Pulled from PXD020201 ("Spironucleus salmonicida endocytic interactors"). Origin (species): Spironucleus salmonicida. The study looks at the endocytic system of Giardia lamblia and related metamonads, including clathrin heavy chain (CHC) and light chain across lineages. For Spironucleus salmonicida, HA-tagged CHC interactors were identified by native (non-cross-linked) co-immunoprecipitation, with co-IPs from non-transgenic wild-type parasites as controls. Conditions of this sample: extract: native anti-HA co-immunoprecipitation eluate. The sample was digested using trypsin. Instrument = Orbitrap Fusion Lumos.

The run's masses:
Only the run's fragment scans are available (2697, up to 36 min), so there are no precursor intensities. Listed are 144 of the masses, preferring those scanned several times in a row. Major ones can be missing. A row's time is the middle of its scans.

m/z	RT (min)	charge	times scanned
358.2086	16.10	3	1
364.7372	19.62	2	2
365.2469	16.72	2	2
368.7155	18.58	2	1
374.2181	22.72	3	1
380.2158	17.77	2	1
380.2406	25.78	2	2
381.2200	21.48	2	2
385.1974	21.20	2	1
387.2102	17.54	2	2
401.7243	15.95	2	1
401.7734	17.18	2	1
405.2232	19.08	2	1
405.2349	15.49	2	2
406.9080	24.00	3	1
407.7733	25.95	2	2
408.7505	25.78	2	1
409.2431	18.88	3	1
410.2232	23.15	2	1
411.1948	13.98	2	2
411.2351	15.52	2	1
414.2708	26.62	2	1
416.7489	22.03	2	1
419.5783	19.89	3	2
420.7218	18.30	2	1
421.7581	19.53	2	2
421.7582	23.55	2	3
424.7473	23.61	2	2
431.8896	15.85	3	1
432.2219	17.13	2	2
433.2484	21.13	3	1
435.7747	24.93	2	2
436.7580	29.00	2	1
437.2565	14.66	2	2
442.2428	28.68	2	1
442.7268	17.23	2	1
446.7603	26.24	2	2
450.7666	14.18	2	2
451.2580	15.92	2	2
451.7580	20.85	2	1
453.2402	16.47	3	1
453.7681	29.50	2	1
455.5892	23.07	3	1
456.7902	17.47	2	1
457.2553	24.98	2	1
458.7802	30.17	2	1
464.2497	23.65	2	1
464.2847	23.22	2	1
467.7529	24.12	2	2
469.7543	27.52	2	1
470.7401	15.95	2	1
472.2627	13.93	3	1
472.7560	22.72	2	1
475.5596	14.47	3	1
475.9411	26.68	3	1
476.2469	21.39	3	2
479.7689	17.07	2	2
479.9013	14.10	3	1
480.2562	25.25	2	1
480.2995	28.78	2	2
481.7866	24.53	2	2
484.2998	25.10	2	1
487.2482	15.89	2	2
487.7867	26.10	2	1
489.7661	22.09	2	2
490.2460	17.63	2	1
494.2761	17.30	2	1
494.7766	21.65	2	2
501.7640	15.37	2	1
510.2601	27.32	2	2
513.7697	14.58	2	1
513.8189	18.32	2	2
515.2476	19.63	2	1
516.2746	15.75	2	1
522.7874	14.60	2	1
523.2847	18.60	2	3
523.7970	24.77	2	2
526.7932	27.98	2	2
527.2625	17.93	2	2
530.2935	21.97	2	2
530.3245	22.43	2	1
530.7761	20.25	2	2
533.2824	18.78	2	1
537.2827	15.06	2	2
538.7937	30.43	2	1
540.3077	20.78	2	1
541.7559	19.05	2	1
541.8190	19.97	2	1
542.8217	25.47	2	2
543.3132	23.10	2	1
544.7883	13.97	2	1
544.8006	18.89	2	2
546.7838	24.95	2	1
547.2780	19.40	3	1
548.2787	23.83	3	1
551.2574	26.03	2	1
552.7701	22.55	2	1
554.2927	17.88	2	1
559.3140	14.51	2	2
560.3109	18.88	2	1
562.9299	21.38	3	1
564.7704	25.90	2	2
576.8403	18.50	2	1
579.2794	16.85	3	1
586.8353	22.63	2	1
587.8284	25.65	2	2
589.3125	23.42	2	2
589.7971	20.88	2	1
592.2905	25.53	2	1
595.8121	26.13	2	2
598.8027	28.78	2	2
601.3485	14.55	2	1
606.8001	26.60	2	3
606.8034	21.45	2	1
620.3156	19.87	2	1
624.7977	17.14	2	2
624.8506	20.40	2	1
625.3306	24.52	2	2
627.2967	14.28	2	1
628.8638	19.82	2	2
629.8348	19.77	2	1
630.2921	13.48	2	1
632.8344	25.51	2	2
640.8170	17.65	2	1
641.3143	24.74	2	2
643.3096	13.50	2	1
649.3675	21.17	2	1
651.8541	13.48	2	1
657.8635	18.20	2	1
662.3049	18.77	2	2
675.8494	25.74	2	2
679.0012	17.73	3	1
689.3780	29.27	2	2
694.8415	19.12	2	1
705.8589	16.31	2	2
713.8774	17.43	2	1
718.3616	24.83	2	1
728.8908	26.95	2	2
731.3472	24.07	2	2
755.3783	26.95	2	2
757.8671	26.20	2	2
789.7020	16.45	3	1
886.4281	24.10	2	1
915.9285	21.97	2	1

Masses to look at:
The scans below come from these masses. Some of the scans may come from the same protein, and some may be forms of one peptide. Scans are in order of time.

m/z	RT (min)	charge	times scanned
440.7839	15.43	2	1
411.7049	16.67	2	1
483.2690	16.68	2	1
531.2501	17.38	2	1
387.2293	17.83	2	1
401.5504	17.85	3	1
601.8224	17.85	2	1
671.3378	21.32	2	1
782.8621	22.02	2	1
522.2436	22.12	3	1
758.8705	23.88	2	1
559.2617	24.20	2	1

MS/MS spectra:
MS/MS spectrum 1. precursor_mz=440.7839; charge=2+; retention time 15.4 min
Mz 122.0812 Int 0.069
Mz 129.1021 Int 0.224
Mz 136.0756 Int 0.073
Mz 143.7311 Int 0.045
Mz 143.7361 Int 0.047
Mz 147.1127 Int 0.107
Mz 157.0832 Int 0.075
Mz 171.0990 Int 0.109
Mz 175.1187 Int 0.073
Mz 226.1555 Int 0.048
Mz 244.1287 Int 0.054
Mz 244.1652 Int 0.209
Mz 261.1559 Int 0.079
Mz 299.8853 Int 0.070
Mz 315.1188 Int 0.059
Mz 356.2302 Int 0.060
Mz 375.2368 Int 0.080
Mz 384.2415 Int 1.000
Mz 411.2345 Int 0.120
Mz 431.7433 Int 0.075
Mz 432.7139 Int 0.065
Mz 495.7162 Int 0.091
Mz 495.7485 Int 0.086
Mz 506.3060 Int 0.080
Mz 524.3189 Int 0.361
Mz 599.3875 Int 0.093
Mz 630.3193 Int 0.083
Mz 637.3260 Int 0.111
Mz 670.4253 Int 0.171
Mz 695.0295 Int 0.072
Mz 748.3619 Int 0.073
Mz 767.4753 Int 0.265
Potential peptides:
#1 IPANKIPK | near certain
Protein: Sulfide dehydrogenase (SS50377_19044, V6LCE2)
Marked peaks:
ion	m/z
y7++	384.2415
b5	524.3189
y7	767.4753
y1-H2O	129.1021
y2	244.1652
y6	670.4253
int(PANK)	411.2345
y1	147.1127
y5	599.3875
b5-H2O	506.3060
int(NKI)	356.2302
y2-H2O	226.1555

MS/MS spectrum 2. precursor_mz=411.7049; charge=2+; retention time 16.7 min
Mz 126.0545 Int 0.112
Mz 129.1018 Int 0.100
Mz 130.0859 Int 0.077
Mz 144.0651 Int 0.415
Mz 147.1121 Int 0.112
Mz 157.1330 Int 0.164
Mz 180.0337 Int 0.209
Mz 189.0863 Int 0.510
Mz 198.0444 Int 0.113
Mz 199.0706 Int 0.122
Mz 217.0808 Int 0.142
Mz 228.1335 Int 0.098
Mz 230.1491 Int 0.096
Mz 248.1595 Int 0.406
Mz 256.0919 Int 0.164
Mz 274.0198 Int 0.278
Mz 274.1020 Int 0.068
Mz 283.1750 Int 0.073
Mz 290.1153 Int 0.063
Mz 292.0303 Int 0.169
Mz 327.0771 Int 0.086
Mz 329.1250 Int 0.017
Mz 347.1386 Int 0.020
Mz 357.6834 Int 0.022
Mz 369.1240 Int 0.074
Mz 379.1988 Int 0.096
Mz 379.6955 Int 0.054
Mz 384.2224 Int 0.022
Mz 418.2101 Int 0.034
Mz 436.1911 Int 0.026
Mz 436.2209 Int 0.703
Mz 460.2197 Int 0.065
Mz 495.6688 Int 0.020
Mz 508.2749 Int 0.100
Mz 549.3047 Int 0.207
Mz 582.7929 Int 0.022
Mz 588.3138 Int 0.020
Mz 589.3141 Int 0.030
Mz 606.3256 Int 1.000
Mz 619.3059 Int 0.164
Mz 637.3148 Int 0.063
Potential peptides:
#1 DTGIGMTK | near certain
Protein: Heat shock protein 90 (SS50377_11929, V6LTH4)
Marked peaks:
ion	m/z
y6	606.3256
y4	436.2209
a2	189.0863
y2	248.1595
y5	549.3047
b3-H2O	256.0919
b2	217.0808
b2-H2O	199.0706
y1	147.1121
y1-H2O	129.1018
int(GIG)	228.1335
y2-H2O	230.1491
y3	379.1988
y1-NH3	130.0859
b3	274.1020
int(GMT)	290.1153
y4-H2O	418.2101
y6-H2O	588.3138

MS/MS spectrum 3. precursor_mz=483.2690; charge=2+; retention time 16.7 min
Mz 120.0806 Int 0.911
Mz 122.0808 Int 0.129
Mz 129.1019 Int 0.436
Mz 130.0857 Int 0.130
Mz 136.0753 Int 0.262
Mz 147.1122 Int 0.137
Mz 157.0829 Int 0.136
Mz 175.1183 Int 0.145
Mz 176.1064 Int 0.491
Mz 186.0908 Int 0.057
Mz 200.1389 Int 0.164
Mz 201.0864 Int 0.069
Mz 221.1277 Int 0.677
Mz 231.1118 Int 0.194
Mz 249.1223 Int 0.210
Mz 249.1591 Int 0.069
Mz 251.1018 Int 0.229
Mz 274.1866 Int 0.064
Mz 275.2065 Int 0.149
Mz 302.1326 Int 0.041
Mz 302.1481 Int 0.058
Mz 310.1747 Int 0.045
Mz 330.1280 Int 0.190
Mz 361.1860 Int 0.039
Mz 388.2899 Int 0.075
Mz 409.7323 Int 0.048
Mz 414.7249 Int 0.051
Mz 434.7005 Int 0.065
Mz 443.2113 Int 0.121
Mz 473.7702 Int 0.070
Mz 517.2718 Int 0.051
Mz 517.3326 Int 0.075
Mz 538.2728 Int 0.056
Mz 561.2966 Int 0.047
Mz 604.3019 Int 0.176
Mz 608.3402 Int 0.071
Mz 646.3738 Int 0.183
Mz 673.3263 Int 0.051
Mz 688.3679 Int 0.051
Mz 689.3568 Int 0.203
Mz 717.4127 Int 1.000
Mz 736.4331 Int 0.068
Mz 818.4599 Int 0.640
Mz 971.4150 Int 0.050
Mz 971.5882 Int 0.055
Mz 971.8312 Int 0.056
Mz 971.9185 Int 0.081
Potential peptides:
#1 FTAEELKK | near certain
Protein: DnaJ domain-containing protein (SS50377_12462, V6LS40)
Marked peaks:
ion	m/z
y6	717.4127
imm(F)	120.0806
a2	221.1277
y7	818.4599
y1-H2O	129.1019
b2	249.1223
b2-H2O	231.1118
int(AEE)	330.1280
y5	646.3738
y2	275.2065
y1	147.1122
y1-NH3	130.0857
int(AEEL)	443.2113
y3	388.2899
y4	517.3326
int(AE)	201.0864
b3-H2O	302.1481
y7++	409.7323
int(TAE)	302.1326

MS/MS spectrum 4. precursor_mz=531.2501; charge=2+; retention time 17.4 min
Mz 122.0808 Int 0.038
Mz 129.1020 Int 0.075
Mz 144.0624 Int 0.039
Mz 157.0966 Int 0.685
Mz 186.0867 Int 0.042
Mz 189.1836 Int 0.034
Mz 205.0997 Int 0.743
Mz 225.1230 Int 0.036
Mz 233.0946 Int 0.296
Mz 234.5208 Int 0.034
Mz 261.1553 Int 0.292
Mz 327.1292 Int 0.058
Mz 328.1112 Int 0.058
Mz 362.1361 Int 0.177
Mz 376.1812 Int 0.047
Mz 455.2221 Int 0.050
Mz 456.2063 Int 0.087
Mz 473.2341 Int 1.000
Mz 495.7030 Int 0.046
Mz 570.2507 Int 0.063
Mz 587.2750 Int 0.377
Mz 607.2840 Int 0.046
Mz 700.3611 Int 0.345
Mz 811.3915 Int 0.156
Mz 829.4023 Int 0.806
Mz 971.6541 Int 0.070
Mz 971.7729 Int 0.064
Potential peptides:
#1 TMEINPDNK | near certain
Protein: Heat shock protein 90 (SS50377_11929, V6LTH4)
Marked peaks:
ion	m/z
y4	473.2341
y7	829.4023
a2	205.0997
y5	587.2750
y6	700.3611
b2	233.0946
y2	261.1553
b3	362.1361
y7-H2O	811.3915
y4-NH3	456.2063
y1-H2O	129.1020
y5-NH3	570.2507
int(NPD)	327.1292
y4-H2O	455.2221
y3	376.1812

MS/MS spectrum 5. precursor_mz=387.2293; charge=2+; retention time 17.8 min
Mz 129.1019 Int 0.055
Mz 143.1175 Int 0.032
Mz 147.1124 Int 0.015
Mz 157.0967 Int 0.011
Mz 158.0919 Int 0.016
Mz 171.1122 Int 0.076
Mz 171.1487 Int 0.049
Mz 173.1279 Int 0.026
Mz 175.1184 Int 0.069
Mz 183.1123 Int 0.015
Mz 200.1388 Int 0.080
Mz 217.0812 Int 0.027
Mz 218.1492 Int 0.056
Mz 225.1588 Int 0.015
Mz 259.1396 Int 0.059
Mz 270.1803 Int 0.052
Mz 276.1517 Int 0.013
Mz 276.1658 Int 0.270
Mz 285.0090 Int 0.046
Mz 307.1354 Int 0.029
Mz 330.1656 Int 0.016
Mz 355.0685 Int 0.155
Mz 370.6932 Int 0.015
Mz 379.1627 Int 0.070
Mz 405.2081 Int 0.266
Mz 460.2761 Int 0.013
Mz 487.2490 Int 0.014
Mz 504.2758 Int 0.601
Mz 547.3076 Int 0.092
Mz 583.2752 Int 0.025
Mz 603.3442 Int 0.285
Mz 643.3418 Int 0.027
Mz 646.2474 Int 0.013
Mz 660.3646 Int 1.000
Potential peptides:
#1 LGVVETR | near certain
Protein: Sulfide dehydrogenase (SS50377_19044, V6LCE2)
Marked peaks:
ion	m/z
y6	660.3646
y4	504.2758
y5	603.3442
y2	276.1658
y3	405.2081
b2	171.1122
y1	175.1184
y2-NH3	259.1396
int(GV-CO)	129.1019
b3	270.1803
a2	143.1175
y6-NH3	643.3418
int(VET)	330.1656
y1-NH3	158.0919
y4-NH3	487.2490
int(GV)	157.0967

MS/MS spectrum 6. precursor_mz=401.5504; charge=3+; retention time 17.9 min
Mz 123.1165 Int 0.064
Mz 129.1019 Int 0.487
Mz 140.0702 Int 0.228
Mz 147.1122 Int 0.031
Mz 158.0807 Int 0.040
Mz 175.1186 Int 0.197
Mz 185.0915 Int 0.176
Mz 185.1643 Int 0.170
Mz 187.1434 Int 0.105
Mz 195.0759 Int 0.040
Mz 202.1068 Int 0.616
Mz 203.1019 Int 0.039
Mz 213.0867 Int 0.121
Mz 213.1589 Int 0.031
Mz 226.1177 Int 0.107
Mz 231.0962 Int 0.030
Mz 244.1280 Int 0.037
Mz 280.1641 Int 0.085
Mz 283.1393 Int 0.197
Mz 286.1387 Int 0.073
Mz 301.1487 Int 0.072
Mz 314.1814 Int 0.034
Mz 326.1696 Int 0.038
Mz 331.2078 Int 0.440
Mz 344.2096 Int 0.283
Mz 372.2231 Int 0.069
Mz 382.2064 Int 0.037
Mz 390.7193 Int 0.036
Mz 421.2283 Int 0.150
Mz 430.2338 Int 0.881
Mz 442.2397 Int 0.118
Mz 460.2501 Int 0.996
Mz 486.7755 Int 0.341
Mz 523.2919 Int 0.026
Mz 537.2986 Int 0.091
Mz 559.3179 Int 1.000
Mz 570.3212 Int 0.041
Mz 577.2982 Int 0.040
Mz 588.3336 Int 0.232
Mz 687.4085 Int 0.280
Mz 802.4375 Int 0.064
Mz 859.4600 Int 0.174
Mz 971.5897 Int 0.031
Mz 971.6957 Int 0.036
Potential peptides:
#1 ETLGDKVEGVR | near certain
Protein: Heat shock protein 90 (SS50377_11929, V6LTH4)
Marked peaks:
ion	m/z
y5	559.3179
y4	460.2501
y8++	430.2338
y3	331.2078
y9++	486.7755
y6++	344.2096
y6	687.4085
y1	175.1186
y8	859.4600
y8-H2O++	421.2283
b2-H2O	213.0867
y4-H2O	442.2397
y10++	537.2986
y5++	280.1641
int(LGD)	286.1387
int(GDK)	301.1487
y7	802.4375
a2	203.1019
b3-H2O	326.1696
int(DK)	244.1280
y3-NH3	314.1814
b2	231.0962

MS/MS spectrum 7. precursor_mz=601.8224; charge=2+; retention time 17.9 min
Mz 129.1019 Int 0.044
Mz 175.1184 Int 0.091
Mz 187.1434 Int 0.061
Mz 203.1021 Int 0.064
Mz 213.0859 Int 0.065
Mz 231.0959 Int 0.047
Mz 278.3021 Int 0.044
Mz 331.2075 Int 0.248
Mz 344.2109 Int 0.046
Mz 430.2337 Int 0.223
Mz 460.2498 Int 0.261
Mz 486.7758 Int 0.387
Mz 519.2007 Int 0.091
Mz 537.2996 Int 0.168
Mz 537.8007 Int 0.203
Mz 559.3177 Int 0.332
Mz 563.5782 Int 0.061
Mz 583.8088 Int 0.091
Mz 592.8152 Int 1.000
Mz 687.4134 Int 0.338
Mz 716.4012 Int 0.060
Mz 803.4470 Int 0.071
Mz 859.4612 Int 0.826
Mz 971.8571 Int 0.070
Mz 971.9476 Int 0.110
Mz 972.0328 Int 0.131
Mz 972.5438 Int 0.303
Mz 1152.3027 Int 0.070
Same neutral mass as scan 6, in a different charge state and at about the same time. The peaks in common include that scan's y4, y5, y6, y6++, y8, y8++, y9++ and y10++.
Potential peptides:
#1 ETLGDKVEGVR | near certain
Protein: Heat shock protein 90 (SS50377_11929, V6LTH4)
Marked peaks:
ion	m/z
precursor-H2O++	592.8152
y8	859.4612
y9++	486.7758
y6	687.4134
y5	559.3177
y9	972.5438
y4	460.2498
y3	331.2075
y8++	430.2337
y10++ isotope	537.8007
y10++	537.2996
y1	175.1184
b2-H2O	213.0859
a2	203.1021
b2	231.0959
y6++	344.2109

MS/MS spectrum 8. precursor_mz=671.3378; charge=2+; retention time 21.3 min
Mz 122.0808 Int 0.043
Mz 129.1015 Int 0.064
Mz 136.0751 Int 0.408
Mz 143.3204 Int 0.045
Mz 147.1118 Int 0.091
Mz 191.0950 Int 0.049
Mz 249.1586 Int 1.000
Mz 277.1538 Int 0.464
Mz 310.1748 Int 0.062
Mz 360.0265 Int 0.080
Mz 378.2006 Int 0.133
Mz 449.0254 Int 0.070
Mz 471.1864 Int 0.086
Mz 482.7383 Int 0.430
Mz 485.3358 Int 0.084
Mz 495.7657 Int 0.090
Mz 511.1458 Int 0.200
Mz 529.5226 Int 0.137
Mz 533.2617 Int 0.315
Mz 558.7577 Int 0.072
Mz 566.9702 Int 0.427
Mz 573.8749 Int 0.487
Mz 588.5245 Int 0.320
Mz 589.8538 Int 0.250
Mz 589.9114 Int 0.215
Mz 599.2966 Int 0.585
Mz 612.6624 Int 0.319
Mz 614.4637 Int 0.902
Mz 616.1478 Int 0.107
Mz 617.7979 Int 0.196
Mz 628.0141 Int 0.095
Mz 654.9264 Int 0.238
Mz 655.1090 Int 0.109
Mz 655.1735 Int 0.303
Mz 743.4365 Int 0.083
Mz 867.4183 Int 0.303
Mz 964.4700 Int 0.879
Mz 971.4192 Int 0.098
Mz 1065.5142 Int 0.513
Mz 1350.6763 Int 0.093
Potential peptides:
#1 YITPNNDITYK | near certain
Protein: Sulfide dehydrogenase (SS50377_19044, V6LCE2)
Marked peaks:
ion	m/z
a2	249.1586
y8	964.4700
y9	1065.5142
b2	277.1538
y8++	482.7383
imm(Y)	136.0751
y9++	533.2617
y7	867.4183
b3	378.2006
y1	147.1118
y1-H2O	129.1015
y2	310.1748

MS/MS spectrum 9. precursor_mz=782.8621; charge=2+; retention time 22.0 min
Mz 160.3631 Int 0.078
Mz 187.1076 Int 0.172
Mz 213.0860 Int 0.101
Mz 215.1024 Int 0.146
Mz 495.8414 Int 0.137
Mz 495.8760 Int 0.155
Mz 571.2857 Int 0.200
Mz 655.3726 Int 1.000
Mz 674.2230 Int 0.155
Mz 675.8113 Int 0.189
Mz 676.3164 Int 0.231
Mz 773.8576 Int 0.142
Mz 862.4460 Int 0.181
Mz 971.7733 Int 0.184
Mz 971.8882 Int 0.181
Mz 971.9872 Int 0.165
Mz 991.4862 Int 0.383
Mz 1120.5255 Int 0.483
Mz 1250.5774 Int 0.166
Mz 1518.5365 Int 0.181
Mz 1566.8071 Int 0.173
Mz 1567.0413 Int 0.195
Potential peptides:
#1 DVTEEEYKNFYK | very likely
Protein: Heat shock protein 90 (SS50377_11929, V6LTH4)
Marked peaks:
ion	m/z
y8	1120.5255
y7	991.4862
y10++ isotope	676.3164
y4	571.2857
y10++	675.8113
y6	862.4460
a2	187.1076
b2	215.1024
precursor-H2O++	773.8576

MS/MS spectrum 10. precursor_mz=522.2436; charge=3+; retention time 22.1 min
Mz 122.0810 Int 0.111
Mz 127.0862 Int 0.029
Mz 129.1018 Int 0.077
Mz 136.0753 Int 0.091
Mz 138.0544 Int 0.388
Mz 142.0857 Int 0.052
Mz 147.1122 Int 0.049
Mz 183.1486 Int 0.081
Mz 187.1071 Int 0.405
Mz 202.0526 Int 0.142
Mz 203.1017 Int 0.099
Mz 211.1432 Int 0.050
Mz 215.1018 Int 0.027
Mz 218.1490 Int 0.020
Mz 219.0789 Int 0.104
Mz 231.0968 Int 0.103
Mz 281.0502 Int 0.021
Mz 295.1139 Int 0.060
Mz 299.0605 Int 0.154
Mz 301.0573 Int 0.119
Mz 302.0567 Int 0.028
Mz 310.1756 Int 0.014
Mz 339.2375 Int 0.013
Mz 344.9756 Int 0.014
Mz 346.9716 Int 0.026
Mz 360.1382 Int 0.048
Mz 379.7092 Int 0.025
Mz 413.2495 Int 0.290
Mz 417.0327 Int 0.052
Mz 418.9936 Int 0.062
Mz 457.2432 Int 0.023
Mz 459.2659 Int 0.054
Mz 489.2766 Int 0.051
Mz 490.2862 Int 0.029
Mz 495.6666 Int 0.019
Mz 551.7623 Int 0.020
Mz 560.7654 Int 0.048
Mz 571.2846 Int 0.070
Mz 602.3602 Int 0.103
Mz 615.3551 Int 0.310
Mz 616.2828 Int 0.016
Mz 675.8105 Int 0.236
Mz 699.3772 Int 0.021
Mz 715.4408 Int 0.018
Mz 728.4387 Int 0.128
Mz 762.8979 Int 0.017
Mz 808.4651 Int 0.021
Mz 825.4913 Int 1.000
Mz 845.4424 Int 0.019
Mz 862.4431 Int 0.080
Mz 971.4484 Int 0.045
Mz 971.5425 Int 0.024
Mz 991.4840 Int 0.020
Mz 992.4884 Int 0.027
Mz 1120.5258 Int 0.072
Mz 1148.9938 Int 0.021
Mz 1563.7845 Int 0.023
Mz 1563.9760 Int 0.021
Same neutral mass as scan 9, at another charge and at about the same time. The peaks in common include that scan's b2, y4, y6, y7, y8 and y10++.
Potential peptides:
#1 DVTEEEYKNFYK | near certain
Protein: Heat shock protein 90 (SS50377_11929, V6LTH4)
Marked peaks:
ion	m/z
a2	187.1071
y10++	675.8105
imm(Y)	136.0753
y6	862.4431
y1-H2O	129.1018
y8	1120.5258
y4	571.2846
y1	147.1122
int(TEE)	360.1382
y8++	560.7654
b2	215.1018
y3	457.2432
y5	699.3772
y7	991.4840
y8-H2O++	551.7623
y9-H2O++	616.2828
y2	310.1756

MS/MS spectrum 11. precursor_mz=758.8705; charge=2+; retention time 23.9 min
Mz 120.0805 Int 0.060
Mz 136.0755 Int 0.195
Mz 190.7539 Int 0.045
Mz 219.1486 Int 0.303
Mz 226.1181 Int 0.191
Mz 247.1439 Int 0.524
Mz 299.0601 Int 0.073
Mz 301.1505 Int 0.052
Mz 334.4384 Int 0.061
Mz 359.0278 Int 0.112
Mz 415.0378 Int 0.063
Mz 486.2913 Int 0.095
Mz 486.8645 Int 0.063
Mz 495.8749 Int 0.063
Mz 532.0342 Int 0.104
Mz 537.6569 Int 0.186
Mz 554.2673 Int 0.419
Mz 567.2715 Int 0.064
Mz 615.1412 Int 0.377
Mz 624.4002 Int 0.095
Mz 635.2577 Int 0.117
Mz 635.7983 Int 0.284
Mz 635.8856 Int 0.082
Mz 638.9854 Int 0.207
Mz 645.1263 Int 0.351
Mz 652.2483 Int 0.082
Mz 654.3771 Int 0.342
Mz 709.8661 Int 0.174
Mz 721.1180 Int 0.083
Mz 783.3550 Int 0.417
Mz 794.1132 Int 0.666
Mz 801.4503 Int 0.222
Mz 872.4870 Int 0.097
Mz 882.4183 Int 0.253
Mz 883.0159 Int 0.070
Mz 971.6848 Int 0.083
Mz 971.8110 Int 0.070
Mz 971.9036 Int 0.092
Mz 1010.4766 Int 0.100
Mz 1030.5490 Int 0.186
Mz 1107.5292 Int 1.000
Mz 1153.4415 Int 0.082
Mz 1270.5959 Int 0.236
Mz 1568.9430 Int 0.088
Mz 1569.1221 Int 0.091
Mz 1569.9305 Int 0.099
Potential peptides:
#1 VFYPQVSEEYQK | near certain
Protein: Sulfide dehydrogenase (SS50377_19044, V6LCE2)
Marked peaks:
ion	m/z
y9	1107.5292
b2	247.1439
y9++	554.2673
y6	783.3550
a2	219.1486
y10++	635.7983
y7	882.4183
y10	1270.5959
imm(Y)	136.0755
int(PQ)	226.1181
y8	1010.4766
y4	567.2715
imm(F)	120.0805

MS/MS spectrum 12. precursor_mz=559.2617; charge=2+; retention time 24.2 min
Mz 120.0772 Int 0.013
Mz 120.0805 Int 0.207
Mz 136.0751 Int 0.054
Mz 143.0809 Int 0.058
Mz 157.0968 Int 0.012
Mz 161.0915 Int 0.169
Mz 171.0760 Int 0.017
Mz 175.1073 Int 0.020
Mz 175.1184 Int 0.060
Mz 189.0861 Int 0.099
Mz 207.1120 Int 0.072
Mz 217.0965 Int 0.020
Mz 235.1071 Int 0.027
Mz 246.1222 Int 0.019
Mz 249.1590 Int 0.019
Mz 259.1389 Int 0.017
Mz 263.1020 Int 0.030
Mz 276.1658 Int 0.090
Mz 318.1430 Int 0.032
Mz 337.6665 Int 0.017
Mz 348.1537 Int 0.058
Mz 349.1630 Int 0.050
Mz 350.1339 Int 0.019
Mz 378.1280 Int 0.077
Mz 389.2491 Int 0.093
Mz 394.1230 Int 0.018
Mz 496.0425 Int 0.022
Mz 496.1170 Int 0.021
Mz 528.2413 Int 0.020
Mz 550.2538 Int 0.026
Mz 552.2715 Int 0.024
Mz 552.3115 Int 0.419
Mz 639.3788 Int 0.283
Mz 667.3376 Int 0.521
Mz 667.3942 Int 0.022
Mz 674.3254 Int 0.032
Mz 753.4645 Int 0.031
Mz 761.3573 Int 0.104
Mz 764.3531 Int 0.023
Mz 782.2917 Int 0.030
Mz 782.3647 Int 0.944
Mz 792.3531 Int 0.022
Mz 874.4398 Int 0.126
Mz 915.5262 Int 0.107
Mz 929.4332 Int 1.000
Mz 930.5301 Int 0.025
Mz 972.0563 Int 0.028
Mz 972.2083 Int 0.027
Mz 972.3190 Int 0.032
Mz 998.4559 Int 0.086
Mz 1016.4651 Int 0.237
Potential peptides:
#1 TSFDDYITR | near certain
Protein: Heat shock protein 90 (SS50377_11929, V6LTH4)
Marked peaks:
ion	m/z
y7	929.4332
y6	782.3647
y5	667.3376
y4	552.3115
y8	1016.4651
imm(F)	120.0805
a2	161.0915
b2	189.0861
y3	389.2491
y2	276.1658
y8-H2O	998.4559
int(FDD)	378.1280
int(SF-CO)	207.1120
y1	175.1184
imm(Y)	136.0751
b3-H2O	318.1430
int(FD)	263.1020
int(SF)	235.1071
precursor-H2O++	550.2538
y6-H2O	764.3531
int(SF-H2O)	217.0965
int(SFD)	350.1339
int(DDY)	394.1230
b2-H2O	171.0760
y2-NH3	259.1389

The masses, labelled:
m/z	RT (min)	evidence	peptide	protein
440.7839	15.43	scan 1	IPANKIPK	Sulfide dehydrogenase (V6LCE2)
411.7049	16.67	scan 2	DTGIGMTK	Heat shock protein 90 (V6LTH4)
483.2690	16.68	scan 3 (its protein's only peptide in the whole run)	FTAEELKK	DnaJ domain-containing protein (V6LS40) (rests on one peptide)
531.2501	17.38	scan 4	TMEINPDNK	Heat shock protein 90 (V6LTH4)
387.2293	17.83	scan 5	LGVVETR	Sulfide dehydrogenase (V6LCE2)
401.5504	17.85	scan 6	ETLGDKVEGVR	Heat shock protein 90 (V6LTH4)
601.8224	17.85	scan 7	ETLGDKVEGVR	Heat shock protein 90 (V6LTH4)
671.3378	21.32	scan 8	YITPNNDITYK	Sulfide dehydrogenase (V6LCE2)
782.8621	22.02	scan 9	DVTEEEYKNFYK	Heat shock protein 90 (V6LTH4)
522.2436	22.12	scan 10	DVTEEEYKNFYK	Heat shock protein 90 (V6LTH4)
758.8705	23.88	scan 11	VFYPQVSEEYQK	Sulfide dehydrogenase (V6LCE2)
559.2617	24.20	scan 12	TSFDDYITR	Heat shock protein 90 (V6LTH4)

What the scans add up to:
- Scans 1, 5, 8 and 11: 4 peptides of Sulfide dehydrogenase (SS50377_19044, V6LCE2). These scans cover residues 25-35, 328-335, 547-553 and 813-824 of its 829 residues.
- Scans 2, 4, 6, 7, 9, 10 and 12: 5 peptides of Heat shock protein 90 (SS50377_11929, V6LTH4). These scans cover residues 79-86, 272-283, 446-454, 548-558 and 605-613 of its 696 residues.